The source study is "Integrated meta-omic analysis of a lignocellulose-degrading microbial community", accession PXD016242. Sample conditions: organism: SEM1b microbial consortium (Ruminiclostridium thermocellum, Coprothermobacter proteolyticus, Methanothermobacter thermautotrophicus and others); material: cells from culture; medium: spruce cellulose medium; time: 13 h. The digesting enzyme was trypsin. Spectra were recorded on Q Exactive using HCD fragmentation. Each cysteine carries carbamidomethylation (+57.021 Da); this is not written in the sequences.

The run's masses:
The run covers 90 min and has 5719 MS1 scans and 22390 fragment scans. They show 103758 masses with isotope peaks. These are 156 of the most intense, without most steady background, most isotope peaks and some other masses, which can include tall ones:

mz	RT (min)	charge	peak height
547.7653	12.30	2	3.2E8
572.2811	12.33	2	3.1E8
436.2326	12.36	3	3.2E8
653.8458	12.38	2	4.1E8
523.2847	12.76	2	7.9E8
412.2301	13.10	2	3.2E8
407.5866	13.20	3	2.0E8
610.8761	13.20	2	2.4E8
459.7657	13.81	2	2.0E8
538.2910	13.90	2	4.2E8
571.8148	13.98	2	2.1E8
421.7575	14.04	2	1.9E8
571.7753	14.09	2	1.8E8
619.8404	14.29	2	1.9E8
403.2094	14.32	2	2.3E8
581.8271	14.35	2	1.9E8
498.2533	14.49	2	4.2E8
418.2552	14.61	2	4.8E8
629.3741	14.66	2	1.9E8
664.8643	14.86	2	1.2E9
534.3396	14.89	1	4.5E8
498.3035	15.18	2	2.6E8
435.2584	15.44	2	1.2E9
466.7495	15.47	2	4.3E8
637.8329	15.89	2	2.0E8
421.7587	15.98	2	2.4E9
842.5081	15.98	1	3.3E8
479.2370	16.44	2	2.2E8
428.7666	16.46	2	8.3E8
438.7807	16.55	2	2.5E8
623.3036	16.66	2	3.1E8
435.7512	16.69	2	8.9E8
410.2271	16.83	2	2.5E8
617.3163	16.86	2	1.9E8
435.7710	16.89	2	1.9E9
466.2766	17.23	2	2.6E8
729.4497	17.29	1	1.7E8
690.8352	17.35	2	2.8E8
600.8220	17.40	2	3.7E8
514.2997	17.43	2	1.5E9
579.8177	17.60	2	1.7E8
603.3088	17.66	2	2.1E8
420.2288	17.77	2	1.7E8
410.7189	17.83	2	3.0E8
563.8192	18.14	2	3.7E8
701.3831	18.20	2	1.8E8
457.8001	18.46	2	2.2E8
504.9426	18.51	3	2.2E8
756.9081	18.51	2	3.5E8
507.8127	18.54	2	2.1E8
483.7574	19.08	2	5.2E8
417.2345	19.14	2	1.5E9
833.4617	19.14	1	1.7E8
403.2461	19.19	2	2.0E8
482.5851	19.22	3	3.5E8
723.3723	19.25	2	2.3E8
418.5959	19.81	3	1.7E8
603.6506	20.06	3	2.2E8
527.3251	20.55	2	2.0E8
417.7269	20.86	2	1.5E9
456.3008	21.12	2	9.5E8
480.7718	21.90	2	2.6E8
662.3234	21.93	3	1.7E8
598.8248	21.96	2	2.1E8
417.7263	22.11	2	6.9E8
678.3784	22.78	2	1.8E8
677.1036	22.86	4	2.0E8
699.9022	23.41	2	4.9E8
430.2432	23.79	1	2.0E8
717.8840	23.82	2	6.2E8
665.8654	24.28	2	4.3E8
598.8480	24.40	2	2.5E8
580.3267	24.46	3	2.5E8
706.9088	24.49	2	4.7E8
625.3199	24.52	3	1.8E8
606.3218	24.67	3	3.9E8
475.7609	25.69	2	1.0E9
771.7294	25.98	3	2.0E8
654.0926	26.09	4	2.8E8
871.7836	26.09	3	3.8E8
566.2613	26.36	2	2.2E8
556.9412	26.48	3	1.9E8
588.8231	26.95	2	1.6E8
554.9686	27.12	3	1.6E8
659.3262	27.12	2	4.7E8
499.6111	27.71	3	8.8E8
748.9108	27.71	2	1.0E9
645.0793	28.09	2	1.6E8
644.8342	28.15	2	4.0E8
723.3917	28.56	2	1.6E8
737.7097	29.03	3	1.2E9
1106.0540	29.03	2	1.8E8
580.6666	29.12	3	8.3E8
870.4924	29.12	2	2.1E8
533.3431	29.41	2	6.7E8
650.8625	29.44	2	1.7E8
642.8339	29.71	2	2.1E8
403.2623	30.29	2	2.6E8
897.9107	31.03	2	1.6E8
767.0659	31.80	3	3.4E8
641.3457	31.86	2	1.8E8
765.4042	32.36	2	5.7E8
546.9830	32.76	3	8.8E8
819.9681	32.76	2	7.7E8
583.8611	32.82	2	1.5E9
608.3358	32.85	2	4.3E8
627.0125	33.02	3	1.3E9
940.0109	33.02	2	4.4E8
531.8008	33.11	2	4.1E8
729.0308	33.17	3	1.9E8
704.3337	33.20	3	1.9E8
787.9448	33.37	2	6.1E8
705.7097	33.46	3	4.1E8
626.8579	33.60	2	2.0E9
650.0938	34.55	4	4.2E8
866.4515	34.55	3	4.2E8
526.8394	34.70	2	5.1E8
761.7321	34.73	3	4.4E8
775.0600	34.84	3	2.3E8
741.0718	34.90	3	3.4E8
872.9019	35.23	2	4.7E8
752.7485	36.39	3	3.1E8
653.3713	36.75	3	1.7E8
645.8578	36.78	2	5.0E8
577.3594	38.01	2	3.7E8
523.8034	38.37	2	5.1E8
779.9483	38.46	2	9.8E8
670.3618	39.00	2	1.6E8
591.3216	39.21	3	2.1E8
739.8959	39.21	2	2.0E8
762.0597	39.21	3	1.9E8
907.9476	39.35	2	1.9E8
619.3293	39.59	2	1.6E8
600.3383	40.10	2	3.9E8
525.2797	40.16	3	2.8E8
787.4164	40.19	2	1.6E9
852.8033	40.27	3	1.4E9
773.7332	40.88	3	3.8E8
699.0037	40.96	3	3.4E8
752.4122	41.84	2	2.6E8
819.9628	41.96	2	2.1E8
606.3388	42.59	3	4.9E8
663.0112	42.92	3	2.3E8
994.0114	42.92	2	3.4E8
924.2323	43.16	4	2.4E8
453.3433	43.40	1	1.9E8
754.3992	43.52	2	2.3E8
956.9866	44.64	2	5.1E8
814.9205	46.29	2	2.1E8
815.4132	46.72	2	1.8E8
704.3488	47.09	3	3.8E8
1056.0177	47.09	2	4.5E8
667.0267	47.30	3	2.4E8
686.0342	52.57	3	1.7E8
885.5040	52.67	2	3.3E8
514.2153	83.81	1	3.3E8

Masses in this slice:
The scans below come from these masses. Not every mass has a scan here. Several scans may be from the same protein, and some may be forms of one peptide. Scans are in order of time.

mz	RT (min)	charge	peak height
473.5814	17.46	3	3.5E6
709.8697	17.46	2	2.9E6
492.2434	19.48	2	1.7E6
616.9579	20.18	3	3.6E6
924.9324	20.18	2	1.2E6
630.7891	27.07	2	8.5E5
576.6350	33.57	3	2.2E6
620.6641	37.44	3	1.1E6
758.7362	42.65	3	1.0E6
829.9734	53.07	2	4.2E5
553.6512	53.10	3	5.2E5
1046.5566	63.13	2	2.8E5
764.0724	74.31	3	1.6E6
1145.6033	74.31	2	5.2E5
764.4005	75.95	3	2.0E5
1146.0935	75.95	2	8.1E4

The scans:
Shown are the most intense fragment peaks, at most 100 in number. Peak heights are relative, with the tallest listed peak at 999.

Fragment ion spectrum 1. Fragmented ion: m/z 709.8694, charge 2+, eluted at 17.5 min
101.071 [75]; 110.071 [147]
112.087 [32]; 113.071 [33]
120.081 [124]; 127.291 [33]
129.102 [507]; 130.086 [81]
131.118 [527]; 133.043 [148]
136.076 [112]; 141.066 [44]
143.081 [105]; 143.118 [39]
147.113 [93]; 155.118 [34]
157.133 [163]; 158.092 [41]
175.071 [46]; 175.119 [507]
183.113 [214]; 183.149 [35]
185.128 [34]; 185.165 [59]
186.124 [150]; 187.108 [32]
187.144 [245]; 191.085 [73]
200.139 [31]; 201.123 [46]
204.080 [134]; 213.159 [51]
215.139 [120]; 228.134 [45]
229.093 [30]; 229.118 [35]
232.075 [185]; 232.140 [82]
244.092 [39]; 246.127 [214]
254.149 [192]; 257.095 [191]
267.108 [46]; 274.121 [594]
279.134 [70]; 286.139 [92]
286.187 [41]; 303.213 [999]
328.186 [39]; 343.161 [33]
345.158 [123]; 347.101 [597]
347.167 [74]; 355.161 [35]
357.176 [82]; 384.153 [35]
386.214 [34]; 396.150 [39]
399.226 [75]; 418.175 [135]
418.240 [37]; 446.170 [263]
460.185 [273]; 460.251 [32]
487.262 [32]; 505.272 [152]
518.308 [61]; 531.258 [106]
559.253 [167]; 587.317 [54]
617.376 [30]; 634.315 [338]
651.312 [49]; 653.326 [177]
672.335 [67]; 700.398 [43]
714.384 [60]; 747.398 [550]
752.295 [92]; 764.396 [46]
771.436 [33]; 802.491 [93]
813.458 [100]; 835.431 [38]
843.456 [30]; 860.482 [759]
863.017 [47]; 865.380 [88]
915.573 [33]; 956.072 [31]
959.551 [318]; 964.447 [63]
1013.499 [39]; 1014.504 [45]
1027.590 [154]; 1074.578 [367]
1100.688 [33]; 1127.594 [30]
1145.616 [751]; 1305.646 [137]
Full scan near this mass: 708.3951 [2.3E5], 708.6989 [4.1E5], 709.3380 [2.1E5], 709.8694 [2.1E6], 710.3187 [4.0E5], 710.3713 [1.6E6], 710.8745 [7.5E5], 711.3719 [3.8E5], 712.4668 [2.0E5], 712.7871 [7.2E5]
Identified fragments: y1+ +R 175.119; y2+ +K 303.213; y3+ +D 418.240; y4+ +S 505.272; y5+ +E 634.315; y6+ +I 747.398; y7+ +L 860.482; y8+ +V 959.551; b4+ 460.185; b5+ +V 559.253; b6+ +L 672.335; y1-NH3+ 158.092; y2-NH3+ 286.187; y4-H2O+ 487.262; y7-NH3+ 843.456; a5+ 531.258; imm(R-NH3) 112.087; imm(C(cam)) 133.043
Candidates, best first:
- VCAEVLIESDKR, 99%

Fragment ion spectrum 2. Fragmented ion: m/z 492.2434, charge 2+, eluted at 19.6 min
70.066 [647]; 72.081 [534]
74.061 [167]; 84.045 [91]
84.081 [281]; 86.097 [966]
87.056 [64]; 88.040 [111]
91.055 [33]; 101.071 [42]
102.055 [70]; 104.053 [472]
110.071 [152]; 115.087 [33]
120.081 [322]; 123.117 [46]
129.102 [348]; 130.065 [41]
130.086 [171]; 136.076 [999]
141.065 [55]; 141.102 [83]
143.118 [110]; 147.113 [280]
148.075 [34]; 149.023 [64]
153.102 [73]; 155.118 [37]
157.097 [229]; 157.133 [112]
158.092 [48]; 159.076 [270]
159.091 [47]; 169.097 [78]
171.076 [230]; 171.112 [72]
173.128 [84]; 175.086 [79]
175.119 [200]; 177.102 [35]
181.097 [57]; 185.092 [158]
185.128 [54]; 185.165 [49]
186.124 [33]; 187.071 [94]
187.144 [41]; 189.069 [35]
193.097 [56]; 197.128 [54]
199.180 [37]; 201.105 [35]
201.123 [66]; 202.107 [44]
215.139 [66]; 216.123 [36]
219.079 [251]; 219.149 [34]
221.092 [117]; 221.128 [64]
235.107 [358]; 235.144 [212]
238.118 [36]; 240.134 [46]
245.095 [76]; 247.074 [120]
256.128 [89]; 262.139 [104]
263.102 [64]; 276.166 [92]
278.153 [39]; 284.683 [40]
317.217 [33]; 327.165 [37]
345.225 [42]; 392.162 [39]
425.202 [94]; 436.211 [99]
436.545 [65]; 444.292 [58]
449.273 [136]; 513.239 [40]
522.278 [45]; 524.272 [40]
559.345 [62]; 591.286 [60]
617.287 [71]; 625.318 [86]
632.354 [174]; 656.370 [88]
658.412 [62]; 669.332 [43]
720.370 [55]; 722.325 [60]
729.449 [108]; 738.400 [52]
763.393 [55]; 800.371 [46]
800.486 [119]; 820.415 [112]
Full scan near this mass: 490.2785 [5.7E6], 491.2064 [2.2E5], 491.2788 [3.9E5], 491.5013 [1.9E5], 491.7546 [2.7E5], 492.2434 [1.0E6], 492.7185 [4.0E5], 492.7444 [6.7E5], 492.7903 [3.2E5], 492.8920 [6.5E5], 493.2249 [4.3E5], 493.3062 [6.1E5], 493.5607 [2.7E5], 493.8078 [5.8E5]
Identified fragments: y1+ +R 175.119; y3+ +AV 345.225; y4+ +V 444.292; y6+ +GM 632.354; y7+ +M 763.393; y8+ +G 820.415; b2+ +YG 221.092; y1-NH3+ 158.092; a2+ 193.097; imm(V) 72.081; imm(M) 104.053; imm(Y) 136.076
Candidates, best first:
- YGMGMVAVR, 85%
- none of these, 15%

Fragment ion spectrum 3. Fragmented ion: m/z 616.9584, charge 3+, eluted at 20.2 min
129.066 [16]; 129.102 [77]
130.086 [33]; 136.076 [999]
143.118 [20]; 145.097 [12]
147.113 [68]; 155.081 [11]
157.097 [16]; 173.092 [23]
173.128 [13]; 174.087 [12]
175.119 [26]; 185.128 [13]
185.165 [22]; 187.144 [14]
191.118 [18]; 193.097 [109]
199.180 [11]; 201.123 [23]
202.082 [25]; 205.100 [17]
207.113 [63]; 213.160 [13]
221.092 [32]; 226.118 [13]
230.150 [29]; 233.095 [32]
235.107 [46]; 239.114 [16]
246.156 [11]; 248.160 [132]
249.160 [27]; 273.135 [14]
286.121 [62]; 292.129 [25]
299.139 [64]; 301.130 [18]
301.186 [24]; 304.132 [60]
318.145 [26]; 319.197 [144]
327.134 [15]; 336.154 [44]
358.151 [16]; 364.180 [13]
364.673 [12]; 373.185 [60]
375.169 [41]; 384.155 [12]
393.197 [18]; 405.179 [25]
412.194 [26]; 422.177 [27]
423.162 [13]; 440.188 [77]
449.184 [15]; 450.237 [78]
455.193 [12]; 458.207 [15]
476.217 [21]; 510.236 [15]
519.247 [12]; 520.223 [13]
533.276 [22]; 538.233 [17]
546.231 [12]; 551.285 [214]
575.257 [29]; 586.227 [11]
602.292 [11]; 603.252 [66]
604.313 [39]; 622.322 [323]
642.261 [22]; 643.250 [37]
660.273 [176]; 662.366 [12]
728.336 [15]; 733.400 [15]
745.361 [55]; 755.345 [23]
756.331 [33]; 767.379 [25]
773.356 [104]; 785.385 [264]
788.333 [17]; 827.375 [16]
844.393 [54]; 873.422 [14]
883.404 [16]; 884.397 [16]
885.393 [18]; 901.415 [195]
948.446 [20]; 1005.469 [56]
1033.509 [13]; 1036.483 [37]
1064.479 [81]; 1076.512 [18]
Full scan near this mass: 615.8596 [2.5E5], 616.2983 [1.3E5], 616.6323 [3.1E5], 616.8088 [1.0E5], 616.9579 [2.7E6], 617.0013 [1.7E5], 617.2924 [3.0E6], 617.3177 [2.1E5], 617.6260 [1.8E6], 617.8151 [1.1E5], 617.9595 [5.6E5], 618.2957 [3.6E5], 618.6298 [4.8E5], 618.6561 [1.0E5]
Identified fragments: y1+ +K 147.113; y2+ +T 248.160; y3+ +A 319.197; y4+ +M 450.237; y5+ +T 551.285; y6+ +A 622.322; y7+ +Y 785.385; y7++ 393.197; y8+ +Y 948.446; y9+ +G 1005.469; y10+ +A 1076.512; b2+ +NS 202.082; b4+ +TH 440.188; b5+ +Y 603.252; b6+ +G 660.273; b7+ +I 773.356; b8+ +A 844.393; b9+ +G 901.415; b10+ +Y 1064.479; y1-H2O+ 129.102; y1-NH3+ 130.086; y2-H2O+ 230.150; y3-H2O+ 301.186; y5-H2O+ 533.276; y6-H2O+ 604.313; y7-H2O+ 767.379; b4-H2O+ 422.177; b4-NH3+ 423.162; b5-NH3+ 586.227; b6-H2O+ 642.261; b6-NH3+ 643.250; b7-H2O+ 755.345; b7-NH3+ 756.331; b9-H2O+ 883.404; b9-NH3+ 884.397; a2+ 174.087; a4+ 412.194; a5+ 575.257; a7+ 745.361; a9+ 873.422; a10+ 1036.483; internal-AG 129.066; internal-AT-CO 145.097; internal-AT-H2O 155.081; internal-AT 173.092; internal-IA 185.128; internal-YG-CO 193.097; internal-TM-CO 205.100; internal-YA-CO 207.113; internal-YG 221.092; internal-TM 233.095; internal-YA 235.107; internal-TH 239.114; internal-HY-CO 273.135; internal-ATM-H2O 286.121; internal-AGY 292.129; internal-YY-CO 299.139; internal-HY 301.130; internal-ATM 304.132; internal-YAT-H2O 318.145; internal-YY 327.134; internal-YAT 336.154; internal-HYG 358.151; internal-ATMA 375.169; internal-GYY 384.155; internal-TMAT 405.179; internal-AGYY 455.193; imm(Y) 136.076; b9-NH3+ M+1 885.393
Candidates, best first:
- NSTHYGIAGYYATMATK, 99%

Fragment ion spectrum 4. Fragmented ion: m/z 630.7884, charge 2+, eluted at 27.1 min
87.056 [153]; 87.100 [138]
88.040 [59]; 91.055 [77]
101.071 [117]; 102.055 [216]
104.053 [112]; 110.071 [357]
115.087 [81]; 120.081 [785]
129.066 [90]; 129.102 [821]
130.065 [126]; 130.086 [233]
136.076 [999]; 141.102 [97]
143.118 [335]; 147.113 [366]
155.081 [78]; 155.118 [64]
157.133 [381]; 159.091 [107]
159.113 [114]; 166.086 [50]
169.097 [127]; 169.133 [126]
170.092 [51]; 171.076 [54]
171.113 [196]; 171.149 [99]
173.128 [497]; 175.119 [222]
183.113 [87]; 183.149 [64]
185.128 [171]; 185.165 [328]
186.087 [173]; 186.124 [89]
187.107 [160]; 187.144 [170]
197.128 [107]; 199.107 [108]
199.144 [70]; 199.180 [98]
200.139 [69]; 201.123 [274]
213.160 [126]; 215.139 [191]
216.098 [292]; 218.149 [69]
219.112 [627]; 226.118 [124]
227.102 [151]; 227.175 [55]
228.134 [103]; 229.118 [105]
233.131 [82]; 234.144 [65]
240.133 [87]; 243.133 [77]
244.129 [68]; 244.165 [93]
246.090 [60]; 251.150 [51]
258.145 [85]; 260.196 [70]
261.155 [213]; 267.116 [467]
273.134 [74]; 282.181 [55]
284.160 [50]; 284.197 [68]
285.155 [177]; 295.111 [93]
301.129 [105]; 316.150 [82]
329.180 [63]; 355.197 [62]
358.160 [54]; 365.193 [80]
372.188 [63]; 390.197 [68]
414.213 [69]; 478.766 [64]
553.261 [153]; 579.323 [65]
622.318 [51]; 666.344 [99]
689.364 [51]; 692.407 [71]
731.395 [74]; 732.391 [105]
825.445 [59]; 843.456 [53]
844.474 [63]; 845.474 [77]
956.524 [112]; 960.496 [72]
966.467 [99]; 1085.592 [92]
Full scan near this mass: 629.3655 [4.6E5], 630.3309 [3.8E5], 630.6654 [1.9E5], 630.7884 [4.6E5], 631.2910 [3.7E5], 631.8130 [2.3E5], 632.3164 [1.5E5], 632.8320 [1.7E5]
Identified fragments: y1+ +K 147.113; y2+ +N 261.155; y3+ +E 390.197; y4+ +Y 553.261; y5+ +L 666.344; y7+ +NW 966.467; b2+ +YM 295.111; y1-H2O+ 129.102; y1-NH3+ 130.086; y2-NH3+ 244.129; y3-H2O+ 372.188; a2+ 267.116; internal-NWL 414.213; imm(N) 87.056; imm(E) 102.055; imm(M) 104.053; imm(Y) 136.076; imm(W) 159.091
Candidates, best first:
- YMNWLYENK, 99%

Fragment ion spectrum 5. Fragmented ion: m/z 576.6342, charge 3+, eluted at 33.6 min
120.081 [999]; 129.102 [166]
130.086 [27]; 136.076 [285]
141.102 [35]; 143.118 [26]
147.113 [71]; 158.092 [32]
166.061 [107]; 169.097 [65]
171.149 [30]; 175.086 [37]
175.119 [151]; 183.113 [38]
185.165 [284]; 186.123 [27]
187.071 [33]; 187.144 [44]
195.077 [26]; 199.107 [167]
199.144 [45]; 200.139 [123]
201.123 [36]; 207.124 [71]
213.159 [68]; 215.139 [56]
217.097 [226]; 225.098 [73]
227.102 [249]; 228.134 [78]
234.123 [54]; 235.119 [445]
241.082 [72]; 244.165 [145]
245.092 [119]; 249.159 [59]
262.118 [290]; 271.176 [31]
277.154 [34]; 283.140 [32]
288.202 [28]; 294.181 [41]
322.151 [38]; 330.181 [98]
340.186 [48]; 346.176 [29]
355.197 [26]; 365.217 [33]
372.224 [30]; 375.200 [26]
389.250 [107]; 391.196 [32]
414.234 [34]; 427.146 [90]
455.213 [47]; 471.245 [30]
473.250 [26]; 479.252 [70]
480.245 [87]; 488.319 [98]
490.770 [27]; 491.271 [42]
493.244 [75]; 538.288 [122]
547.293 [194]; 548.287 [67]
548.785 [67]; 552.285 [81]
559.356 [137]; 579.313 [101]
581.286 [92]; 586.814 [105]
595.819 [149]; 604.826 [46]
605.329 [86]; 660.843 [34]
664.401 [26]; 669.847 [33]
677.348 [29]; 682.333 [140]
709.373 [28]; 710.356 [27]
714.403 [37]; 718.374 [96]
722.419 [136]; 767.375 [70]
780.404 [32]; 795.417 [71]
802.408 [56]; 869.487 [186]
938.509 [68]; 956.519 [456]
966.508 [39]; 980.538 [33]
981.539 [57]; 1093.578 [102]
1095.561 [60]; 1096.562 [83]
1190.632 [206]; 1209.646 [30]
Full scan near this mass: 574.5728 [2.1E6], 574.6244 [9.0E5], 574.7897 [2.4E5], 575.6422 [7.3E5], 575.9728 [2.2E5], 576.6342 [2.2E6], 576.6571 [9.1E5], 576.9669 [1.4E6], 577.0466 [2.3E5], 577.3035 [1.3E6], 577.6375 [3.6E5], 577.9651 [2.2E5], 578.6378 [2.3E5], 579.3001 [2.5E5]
Identified fragments: y1+ +R 175.119; y2+ +L 288.202; y3+ +T 389.250; y4+ +V 488.319; y5+ +A 559.356; y6+ +Y 722.419; y7+ +F 869.487; y8+ +S 956.519; y9+ +H 1093.578; y9++ 547.293; y10+ +P 1190.632; y10++ 595.819; y11++ +Y 677.348; b2+ +FN 262.118; b3+ +L 375.200; y1-NH3+ 158.092; y2-NH3+ 271.176; y3-NH3+ 372.224; y3-H2O++ 186.123; y8-H2O+ 938.509; y9-H2O++ 538.288; y10-H2O++ 586.814; b2-NH3+ 245.092; a2+ 234.123; internal-VT-H2O 183.113; internal-TL-CO 187.144; internal-NL-CO 200.139; internal-VT 201.123; internal-PH-CO 207.124; internal-TL 215.139; internal-HS 225.098; internal-NL 228.134; internal-PH 235.119; internal-LY-CO 249.159; internal-LY 277.154; internal-PHS 322.151; internal-NLY 391.196; imm(F) 120.081; imm(Y) 136.076
Candidates, best first:
- FNLYPHSFYAVTLR, 99%

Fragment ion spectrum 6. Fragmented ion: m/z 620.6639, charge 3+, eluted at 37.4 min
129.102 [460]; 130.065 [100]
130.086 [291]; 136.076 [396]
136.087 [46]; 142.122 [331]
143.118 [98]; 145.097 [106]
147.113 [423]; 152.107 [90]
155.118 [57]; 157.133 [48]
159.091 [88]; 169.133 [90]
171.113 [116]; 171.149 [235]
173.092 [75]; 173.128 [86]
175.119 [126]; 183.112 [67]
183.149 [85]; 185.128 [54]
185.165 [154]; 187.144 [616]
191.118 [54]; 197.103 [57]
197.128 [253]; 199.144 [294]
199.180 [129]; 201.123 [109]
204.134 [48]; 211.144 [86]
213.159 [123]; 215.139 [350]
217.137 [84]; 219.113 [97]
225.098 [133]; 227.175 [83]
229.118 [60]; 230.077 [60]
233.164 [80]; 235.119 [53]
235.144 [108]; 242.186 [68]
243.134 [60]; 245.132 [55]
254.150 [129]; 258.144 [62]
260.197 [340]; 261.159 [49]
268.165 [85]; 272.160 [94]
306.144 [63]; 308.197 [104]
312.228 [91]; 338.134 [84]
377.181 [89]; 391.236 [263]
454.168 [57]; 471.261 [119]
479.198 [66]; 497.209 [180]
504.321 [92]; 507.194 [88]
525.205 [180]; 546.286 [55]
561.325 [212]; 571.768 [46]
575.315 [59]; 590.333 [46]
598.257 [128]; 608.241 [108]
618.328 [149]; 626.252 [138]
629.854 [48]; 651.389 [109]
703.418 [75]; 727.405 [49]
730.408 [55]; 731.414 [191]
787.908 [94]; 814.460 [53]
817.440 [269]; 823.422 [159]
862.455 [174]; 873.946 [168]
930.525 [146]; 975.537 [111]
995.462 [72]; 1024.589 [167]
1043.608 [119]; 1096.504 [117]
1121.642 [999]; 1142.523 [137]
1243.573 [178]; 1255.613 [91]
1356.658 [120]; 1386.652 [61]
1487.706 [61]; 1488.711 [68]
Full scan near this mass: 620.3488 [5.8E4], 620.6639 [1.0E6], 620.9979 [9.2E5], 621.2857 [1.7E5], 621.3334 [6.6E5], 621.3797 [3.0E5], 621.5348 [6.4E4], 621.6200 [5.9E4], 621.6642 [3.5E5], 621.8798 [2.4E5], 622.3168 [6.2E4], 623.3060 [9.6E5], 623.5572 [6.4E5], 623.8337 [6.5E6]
Identified fragments: y1+ +K 147.113; y2+ +L 260.197; y3+ +M 391.236; y4+ +I 504.321; y5+ +F 651.389; y6+ +Y 814.460; y8+ +PL 1024.589; y9+ +P 1121.642; y9++ 561.325; y10++ +H 629.854; y13++ +NDS 787.908; y14++ +A 823.422; y15++ +T 873.946; b2+ +IT 215.139; b12+ 1356.658; y1-H2O+ 129.102; y1-NH3+ 130.086; y2-H2O+ 242.186; b2-H2O+ 197.128; b3-H2O+ 268.165; a2+ 187.144; internal-PPL 308.197; internal-NDSH 454.168; internal-PPLY 471.261; internal-PPLYF 618.328; internal-PPLYFI 731.414; imm(Y) 136.076
Candidates, best first:
- ITANDSHPPLYFIMLK, 99%

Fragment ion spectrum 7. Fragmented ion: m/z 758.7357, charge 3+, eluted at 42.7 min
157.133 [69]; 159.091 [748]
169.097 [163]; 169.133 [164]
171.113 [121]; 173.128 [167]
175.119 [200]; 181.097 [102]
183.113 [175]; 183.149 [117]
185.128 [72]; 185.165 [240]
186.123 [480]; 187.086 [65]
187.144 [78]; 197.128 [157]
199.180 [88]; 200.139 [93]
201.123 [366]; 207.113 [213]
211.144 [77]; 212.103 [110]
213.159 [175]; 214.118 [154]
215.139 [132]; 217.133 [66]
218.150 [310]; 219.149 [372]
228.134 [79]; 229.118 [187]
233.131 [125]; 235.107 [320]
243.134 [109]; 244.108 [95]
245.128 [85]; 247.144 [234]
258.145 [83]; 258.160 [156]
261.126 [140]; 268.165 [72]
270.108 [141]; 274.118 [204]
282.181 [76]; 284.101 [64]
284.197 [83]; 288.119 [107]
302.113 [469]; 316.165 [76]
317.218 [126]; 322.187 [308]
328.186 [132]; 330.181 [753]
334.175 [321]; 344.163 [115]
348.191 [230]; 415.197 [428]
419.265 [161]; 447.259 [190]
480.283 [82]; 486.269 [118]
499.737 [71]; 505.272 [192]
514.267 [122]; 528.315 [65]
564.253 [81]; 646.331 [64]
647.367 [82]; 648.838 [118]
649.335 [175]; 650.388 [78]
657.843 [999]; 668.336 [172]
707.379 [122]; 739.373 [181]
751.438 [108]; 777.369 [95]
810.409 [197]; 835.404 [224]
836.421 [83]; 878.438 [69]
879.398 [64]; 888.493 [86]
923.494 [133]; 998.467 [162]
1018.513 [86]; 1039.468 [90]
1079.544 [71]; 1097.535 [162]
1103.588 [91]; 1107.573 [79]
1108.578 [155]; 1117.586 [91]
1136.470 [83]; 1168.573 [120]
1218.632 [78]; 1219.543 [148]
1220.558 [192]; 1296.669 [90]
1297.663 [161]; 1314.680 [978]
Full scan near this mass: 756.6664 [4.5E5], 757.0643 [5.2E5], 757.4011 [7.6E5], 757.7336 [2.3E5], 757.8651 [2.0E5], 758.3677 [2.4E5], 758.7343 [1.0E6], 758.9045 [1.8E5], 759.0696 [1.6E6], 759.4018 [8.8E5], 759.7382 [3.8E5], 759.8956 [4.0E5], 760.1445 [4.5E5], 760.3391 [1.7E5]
Identified fragments: y2+ +AK 218.150; y3+ +V 317.218; y4+ +Y 480.283; y6+ +GI 650.388; y7+ +T 751.438; y8+ +H 888.493; y10+ +TN 1103.588; y12+ +PN 1314.680; y12++ 657.843; y13++ +V 707.379; b2+ +IS 201.123; b3+ +F 348.191; b4+ +V 447.259; y2-H2O+ 200.139; y12-H2O+ 1296.669; y12-NH3+ 1297.663; y12-H2O++ 648.838; y12-NH3++ 649.335; b2-H2O+ 183.113; b3-H2O+ 330.181; a2+ 173.128; a4+ 419.265; internal-SFV-H2O 316.165; internal-VLD 328.186; internal-SFV 334.175; internal-LDW 415.197; internal-VLDW 514.267; internal-PNTNH 564.253; imm(W) 159.091
Candidates, best first:
- ISFVLDWVPNTNHTGIYVAK, 99%

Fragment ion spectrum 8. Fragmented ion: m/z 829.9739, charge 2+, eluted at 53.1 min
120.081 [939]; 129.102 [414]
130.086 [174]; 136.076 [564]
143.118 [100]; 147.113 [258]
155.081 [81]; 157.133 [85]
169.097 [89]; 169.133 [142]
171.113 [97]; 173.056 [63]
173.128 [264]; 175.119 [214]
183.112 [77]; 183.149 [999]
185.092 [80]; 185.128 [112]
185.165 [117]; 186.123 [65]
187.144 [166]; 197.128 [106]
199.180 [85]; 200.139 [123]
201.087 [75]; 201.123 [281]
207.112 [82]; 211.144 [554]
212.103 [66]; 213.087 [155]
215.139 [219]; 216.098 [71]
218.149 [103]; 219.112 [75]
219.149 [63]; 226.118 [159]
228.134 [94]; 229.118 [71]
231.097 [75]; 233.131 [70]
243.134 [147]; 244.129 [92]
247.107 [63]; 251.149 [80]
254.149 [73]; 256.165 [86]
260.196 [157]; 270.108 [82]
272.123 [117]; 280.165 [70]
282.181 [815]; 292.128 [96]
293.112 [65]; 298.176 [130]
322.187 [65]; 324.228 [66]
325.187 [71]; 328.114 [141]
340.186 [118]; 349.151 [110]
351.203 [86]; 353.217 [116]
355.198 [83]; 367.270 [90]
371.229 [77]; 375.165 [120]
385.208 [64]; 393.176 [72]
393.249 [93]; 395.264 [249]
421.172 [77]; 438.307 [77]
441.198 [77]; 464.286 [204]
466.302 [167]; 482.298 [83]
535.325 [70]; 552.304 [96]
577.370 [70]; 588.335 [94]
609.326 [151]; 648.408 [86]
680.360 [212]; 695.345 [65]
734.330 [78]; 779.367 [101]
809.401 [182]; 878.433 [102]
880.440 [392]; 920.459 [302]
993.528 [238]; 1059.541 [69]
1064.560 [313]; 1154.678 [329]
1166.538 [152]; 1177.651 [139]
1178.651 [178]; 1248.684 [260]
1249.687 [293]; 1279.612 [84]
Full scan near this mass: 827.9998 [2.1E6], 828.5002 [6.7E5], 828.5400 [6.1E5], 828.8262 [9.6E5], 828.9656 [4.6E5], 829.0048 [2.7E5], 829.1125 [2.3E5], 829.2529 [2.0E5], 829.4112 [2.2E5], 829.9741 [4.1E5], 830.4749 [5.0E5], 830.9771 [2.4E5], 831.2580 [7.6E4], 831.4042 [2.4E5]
Identified fragments: y1+ +K 147.113; y2+ +I 260.196; y4+ +YE 552.304; y5+ +G 609.326; y6+ +A 680.360; y7+ +E 809.401; y8+ +A 880.440; y9+ +L 993.528; y10+ +A 1064.560; y11+ +L 1177.651; y12+ +A 1248.684; b2+ +SL 201.123; b3+ +P 298.176; b5+ +IA 482.298; y1-H2O+ 129.102; y1-NH3+ 130.086; y3-H2O+ 371.229; b2-H2O+ 183.112; b3-H2O+ 280.165; b4-H2O+ 393.249; b5-H2O+ 464.286; b6-H2O+ 577.370; b7-H2O+ 648.408; a2+ 173.128; internal-ALA 256.165; internal-AEA 272.123; internal-PIA 282.181; internal-AGY 292.128; internal-LPI 324.228; internal-ALAE 385.208; internal-LPIA 395.264; internal-EAGY 421.172; internal-PIALA 466.302; imm(Y) 136.076; y11+ M+1 1178.651; y12+ M+1 1249.687
Candidates, best first:
- SLPIALALAEAGYEIK, 99%

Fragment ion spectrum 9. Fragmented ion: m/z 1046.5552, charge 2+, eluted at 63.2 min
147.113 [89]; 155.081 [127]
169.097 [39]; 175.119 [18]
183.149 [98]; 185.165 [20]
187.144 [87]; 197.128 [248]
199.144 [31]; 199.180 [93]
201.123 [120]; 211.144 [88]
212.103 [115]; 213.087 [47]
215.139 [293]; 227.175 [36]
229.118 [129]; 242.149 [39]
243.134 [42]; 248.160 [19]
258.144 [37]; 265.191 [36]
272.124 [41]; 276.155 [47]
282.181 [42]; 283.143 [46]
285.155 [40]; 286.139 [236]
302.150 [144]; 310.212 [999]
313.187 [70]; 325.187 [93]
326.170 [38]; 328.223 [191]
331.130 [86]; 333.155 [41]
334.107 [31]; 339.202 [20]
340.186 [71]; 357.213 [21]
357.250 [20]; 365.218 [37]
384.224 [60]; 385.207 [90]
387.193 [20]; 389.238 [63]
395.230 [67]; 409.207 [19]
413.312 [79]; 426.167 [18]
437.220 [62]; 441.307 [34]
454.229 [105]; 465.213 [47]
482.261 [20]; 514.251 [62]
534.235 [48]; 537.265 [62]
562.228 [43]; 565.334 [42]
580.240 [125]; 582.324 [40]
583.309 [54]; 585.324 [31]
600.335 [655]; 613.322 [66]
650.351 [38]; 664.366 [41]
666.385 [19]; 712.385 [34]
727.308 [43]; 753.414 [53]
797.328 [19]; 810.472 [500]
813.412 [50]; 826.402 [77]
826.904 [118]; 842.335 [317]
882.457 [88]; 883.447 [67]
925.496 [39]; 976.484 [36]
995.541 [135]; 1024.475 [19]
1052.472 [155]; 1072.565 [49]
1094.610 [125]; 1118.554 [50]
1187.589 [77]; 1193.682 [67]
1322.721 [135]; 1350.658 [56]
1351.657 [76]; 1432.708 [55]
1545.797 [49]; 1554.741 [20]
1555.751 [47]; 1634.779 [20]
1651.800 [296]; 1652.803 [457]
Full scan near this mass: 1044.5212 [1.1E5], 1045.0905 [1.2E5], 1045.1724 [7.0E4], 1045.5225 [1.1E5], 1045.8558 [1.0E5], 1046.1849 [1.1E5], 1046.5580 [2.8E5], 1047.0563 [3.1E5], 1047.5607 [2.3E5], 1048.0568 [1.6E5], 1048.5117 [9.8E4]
Identified fragments: y1+ +K 147.113; y2+ +E 276.155; y3+ +L 389.238; y5+ +PN 600.335; y7+ +PI 810.472; y8+ +D 925.496; y9+ +F 1072.565; y10+ +D 1187.589; y11+ +Y 1350.658; y13+ +GF 1554.741; y14+ +P 1651.800; y14++ 826.402; b2+ +LT 215.139; b3+ +I 328.223; b4+ +I 441.307; y2-H2O+ 258.144; y5-H2O+ 582.324; y5-NH3+ 583.309; y14-NH3+ 1634.779; b2-H2O+ 197.128; b3-H2O+ 310.212; a2+ 187.144; a4+ 413.312; internal-PG 155.081; internal-IP-CO 183.149; internal-II-CO 199.180; internal-IP 211.144; internal-PN 212.103; internal-DP 213.087; internal-II 227.175; internal-LE 243.134; internal-PGF 302.150; internal-IPN 325.187; internal-DPI 326.170; internal-FYD 426.167; internal-PNLE 454.229; internal-PGFY 465.213; internal-PGFYD 580.240; internal-PIPNLE 664.366; internal-PGFYDF 727.308; y14++ M+1 826.904; y11+ M+1 1351.657; y14+ M+1 1652.803
Candidates, best first:
- LTIIPGFYDFDPIPNLEK, 99%

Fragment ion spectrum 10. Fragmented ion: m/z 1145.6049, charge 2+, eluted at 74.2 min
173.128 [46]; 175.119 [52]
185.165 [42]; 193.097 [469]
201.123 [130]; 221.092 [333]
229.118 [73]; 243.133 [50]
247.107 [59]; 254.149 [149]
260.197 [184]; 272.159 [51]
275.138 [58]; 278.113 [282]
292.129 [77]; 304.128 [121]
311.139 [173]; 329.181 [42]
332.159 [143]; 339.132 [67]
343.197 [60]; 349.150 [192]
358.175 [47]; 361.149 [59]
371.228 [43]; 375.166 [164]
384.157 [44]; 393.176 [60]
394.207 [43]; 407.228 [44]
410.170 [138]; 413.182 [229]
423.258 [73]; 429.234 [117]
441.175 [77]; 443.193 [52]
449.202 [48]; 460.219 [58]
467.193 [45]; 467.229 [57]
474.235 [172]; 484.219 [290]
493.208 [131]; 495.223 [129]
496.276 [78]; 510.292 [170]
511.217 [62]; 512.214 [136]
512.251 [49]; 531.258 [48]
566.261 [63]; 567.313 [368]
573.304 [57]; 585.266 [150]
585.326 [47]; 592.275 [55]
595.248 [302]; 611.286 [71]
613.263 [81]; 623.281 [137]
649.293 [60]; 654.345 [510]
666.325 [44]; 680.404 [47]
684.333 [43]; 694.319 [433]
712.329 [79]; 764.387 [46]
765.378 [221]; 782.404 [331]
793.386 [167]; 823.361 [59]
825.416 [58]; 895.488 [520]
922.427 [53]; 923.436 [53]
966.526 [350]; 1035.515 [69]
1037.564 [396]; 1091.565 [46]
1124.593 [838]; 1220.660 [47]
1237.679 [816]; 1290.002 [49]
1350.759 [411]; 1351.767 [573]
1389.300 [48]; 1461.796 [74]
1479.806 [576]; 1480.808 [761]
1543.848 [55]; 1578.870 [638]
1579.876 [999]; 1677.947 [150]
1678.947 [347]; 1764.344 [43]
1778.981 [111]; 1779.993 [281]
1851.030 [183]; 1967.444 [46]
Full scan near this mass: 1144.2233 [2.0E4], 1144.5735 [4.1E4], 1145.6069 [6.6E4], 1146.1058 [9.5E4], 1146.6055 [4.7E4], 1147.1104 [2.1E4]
Identified fragments: y2+ +LK 260.197; y3+ +Y 423.258; y4+ +S 510.292; y5+ +G 567.313; y6+ +S 654.345; y7+ +Q 782.404; y8+ +L 895.488; y9+ +A 966.526; y10+ +A 1037.564; y11+ +S 1124.593; y12+ +L 1237.679; y13+ +I 1350.759; y14+ +E 1479.806; y15+ +V 1578.870; y16+ +V 1677.947; y17+ +T 1778.981; b2+ +GY 221.092; b3+ +G 278.113; b4+ +Y 441.175; b5+ +A 512.214; b6+ +T 613.263; b7+ +V 712.329; y7-H2O+ 764.387; y7-NH3+ 765.378; y12-NH3+ 1220.660; y14-H2O+ 1461.796; b6-H2O+ 595.248; b7-H2O+ 694.319; b8-H2O+ 793.386; b9-H2O+ 922.427; b10-H2O+ 1035.515; a2+ 193.097; a4+ 413.182; a5+ 484.219; a6+ 585.266; a7+ 684.333; internal-TV-CO 173.128; internal-TV 201.123; internal-VE 229.118; internal-EI 243.133; internal-ATV-H2O 254.149; internal-ATV 272.159; internal-GYA 292.129; internal-LQS 329.181; internal-LSAA 343.197; internal-ATVV 371.228; internal-YGY 384.157; internal-GYAT 393.176; internal-TVVE 429.234; b9-H2O+ M+1 923.436; y13+ M+1 1351.767; y14+ M+1 1480.808; y15+ M+1 1579.876
Candidates, best first:
- GYGYATVVEILSAALQSGSYLK, 99%

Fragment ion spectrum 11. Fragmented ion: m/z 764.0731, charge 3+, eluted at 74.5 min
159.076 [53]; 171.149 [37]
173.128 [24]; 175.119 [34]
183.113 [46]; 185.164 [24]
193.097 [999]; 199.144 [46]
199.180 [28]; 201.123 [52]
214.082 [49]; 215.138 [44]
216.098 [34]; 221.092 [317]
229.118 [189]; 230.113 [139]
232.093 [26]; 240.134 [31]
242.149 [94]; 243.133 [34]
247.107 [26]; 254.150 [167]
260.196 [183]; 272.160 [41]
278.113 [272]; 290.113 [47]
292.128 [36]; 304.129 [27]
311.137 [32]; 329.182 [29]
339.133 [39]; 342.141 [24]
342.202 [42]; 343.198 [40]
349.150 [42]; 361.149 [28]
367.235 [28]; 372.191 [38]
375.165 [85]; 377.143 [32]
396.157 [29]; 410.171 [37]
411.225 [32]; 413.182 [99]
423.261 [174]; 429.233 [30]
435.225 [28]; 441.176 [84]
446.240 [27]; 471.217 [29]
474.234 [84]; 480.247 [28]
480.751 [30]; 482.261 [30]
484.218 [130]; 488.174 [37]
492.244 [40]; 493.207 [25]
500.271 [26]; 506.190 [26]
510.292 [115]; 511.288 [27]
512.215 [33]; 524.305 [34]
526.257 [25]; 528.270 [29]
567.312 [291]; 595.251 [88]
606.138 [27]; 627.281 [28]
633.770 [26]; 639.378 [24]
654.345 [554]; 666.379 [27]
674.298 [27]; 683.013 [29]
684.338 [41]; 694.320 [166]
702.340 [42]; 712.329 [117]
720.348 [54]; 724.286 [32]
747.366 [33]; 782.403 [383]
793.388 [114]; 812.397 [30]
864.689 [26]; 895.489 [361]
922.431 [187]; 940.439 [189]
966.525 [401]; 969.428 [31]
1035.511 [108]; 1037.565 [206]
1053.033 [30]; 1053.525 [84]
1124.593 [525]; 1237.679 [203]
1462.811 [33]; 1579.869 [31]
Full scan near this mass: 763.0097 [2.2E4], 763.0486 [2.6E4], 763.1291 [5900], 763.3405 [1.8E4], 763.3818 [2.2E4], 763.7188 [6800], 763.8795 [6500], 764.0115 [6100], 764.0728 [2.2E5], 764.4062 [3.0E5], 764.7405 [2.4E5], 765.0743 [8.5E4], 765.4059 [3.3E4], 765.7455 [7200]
The same neutral mass as scan 10, at another charge and at about the same time. Recurring here: scan 10's y5+, y6+, y7+, y8+, y9+, y10+, y11+ and y12+.
Identified fragments: y2+ +LK 260.196; y3+ +Y 423.261; y4+ +S 510.292; y5+ +G 567.312; y6+ +S 654.345; y7+ +Q 782.403; y8+ +L 895.489; y9+ +A 966.525; y10+ +A 1037.565; y11+ +S 1124.593; y12+ +L 1237.679; b2+ +GY 221.092; b3+ +G 278.113; b4+ +Y 441.176; b5+ +A 512.215; b7+ +TV 712.329; b9+ +VE 940.439; b10+ +I 1053.525; b6-H2O+ 595.251; b7-H2O+ 694.320; b8-H2O+ 793.388; b9-H2O+ 922.431; b10-H2O+ 1035.511; a2+ 193.097; a4+ 413.182; a5+ 484.218; a7+ 684.338; internal-SA 159.076; internal-VV-CO 171.149; internal-TV-CO 173.128; internal-TV-H2O 183.113; internal-VV 199.144; internal-TV 201.123; internal-SGS-H2O 214.082; internal-EI-CO 215.138; internal-QS 216.098; internal-VE 229.118; internal-SAA 230.113; internal-SGS 232.093; internal-LQ 242.149; internal-EI 243.133; internal-ATV-H2O 254.150; internal-ATV 272.160; internal-GYA 292.128; internal-LQS 329.182; internal-VEI 342.202; internal-LSAA 343.198; internal-TVVE 429.233; internal-YATV 435.225
Candidates, best first:
- GYGYATVVEILSAALQSGSYLK, 99%

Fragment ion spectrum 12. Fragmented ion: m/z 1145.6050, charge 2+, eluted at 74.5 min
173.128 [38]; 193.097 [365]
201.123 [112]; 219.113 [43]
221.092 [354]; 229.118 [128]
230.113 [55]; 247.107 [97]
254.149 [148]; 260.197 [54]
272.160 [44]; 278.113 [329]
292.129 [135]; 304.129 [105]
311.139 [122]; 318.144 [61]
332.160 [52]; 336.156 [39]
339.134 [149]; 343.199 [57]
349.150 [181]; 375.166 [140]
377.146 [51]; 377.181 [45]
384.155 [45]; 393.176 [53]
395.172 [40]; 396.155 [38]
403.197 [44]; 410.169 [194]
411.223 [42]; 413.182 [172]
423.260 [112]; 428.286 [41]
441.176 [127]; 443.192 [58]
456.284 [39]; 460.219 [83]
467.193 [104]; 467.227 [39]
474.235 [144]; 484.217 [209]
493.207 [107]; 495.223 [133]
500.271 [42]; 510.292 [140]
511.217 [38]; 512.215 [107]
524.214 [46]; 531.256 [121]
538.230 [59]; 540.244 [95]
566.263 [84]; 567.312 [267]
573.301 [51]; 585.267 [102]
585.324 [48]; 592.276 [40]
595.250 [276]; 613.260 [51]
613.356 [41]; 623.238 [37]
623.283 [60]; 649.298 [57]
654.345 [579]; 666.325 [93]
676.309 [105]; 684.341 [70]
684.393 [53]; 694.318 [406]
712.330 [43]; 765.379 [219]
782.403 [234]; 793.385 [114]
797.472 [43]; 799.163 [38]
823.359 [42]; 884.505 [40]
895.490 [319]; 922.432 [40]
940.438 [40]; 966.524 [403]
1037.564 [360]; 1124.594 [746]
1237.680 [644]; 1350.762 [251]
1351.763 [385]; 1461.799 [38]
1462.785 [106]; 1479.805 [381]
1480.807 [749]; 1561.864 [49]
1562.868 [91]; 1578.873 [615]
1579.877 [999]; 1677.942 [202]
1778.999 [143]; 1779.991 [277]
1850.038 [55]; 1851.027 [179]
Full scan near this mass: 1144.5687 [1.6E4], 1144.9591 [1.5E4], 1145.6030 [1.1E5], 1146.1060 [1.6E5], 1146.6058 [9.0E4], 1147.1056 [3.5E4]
Same precursor as scan 10 and at about the same time. The peaks in common include scan 10's y10+, y11+, y12+, y13+, y14+, y15+, y16+ and y17+.
Identified fragments: y2+ +LK 260.197; y3+ +Y 423.260; y4+ +S 510.292; y5+ +G 567.312; y6+ +S 654.345; y7+ +Q 782.403; y8+ +L 895.490; y9+ +A 966.524; y10+ +A 1037.564; y11+ +S 1124.594; y12+ +L 1237.680; y13+ +I 1350.762; y14+ +E 1479.805; y15+ +V 1578.873; y16+ +V 1677.942; y17+ +T 1778.999; y18+ +A 1850.038; b2+ +GY 221.092; b3+ +G 278.113; b4+ +Y 441.176; b5+ +A 512.215; b6+ +T 613.260; b7+ +V 712.330; b9+ +VE 940.438; y7-NH3+ 765.379; y14-H2O+ 1461.799; y14-NH3+ 1462.785; b6-H2O+ 595.250; b7-H2O+ 694.318; b8-H2O+ 793.385; b9-H2O+ 922.432; a2+ 193.097; a4+ 413.182; a5+ 484.217; a6+ 585.267; internal-TV-CO 173.128; internal-TV 201.123; internal-VE 229.118; internal-SAA 230.113; internal-ATV-H2O 254.149; internal-ATV 272.160; internal-GYA 292.129; internal-YAT-H2O 318.144; internal-YAT 336.156; internal-LSAA 343.199; internal-YGY 384.155; internal-GYAT 393.176; y13+ M+1 1351.763; y15+ M+1 1579.877; y17+ M+1 1779.991
Candidates, best first:
- GYGYATVVEILSAALQSGSYLK, 99%

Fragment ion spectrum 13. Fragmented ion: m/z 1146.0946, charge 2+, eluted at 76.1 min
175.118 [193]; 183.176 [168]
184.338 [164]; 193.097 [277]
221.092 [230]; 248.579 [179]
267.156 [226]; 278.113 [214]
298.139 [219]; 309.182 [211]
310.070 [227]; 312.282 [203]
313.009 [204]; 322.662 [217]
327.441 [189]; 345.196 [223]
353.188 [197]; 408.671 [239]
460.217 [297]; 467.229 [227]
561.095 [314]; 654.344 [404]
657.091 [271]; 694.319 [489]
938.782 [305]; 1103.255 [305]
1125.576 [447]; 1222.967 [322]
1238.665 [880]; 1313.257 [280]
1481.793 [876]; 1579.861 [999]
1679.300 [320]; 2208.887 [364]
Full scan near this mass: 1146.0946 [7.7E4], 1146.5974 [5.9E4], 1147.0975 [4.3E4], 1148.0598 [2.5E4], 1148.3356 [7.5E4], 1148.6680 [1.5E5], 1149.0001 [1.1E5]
Relative to scan 11, this peptide measures about 0.98 Da heavier. Recurring here: that scan's b2+, b3+ and y6+. Shifted by that mass: scan 11's y11+ to 1125.576, y12+ to 1238.665.
Identified fragments: y6+ 654.344; y11+ 1125.576; y12+ +L 1238.665; y15+ +VEI 1579.861; b2+ +GY 221.092; b3+ +G 278.113; b7-H2O+ 694.319; a2+ 193.097
Candidates, best first:
- GYGYATVVEILSAALQ(+0.98)SGSYLK, 85%
- none of these, 15%

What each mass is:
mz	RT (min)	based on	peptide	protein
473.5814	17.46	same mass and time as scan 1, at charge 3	VCAEVLIESDKR	mdh
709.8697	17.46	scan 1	VCAEVLIESDKR	mdh
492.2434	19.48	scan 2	YGMGMVAVR	mdh
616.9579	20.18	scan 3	NSTHYGIAGYYATMATK	mdh
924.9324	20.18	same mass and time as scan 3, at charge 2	NSTHYGIAGYYATMATK	mdh
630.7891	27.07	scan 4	YMNWLYENK	NMT1/THI5 like domain protein (A3DH95)
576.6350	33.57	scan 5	FNLYPHSFYAVTLR	Glycosyltransferase RgtA/B/C/D-like domain-containing protein (A3DER0)
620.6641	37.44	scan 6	ITANDSHPPLYFIMLK	Glycosyltransferase RgtA/B/C/D-like domain-containing protein (A3DER0)
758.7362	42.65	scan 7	ISFVLDWVPNTNHTGIYVAK	NMT1/THI5 like domain protein (A3DH95)
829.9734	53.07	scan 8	SLPIALALAEAGYEIK	Glycosyltransferase 28 domain-containing protein (A3DC73)
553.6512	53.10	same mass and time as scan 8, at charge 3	SLPIALALAEAGYEIK	Glycosyltransferase 28 domain-containing protein (A3DC73)
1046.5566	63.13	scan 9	LTIIPGFYDFDPIPNLEK	Glycosyltransferase 28 domain-containing protein (A3DC73)
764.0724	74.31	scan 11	GYGYATVVEILSAALQSGSYLK	mdh
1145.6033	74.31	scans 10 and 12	GYGYATVVEILSAALQSGSYLK	mdh
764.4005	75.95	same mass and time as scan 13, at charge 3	GYGYATVVEILSAALQ(+0.98)SGSYLK	mdh
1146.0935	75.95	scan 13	GYGYATVVEILSAALQ(+0.98)SGSYLK	mdh

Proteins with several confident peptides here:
- Scans 1, 2, 3, 10, 11, 12 and 13: 4 peptides of Malate dehydrogenase Mdh (mdh, L7VTK5, Thermoclostridium stercorarium). These scans cover residues 33-44, 110-135 and 246-267 of its 368 residues.
- Scans 4 and 7: 2 peptides of NMT1/THI5 like domain protein (Cthe_2117, A3DH95, Acetivibrio thermocellus). These scans cover residues 45-64 and 313-321 of its 342 residues.
- Scans 5 and 6: 2 peptides of Glycosyltransferase RgtA/B/C/D-like domain-containing protein (Cthe_1207, A3DER0, Acetivibrio thermocellus). These scans cover residues 57-72 and 484-497 of its 507 residues.
- Scans 8 and 9: 2 peptides of Glycosyltransferase 28 domain-containing protein (Cthe_0314, A3DC73, Acetivibrio thermocellus). These scans cover residues 4-19 and 171-188 of its 392 residues.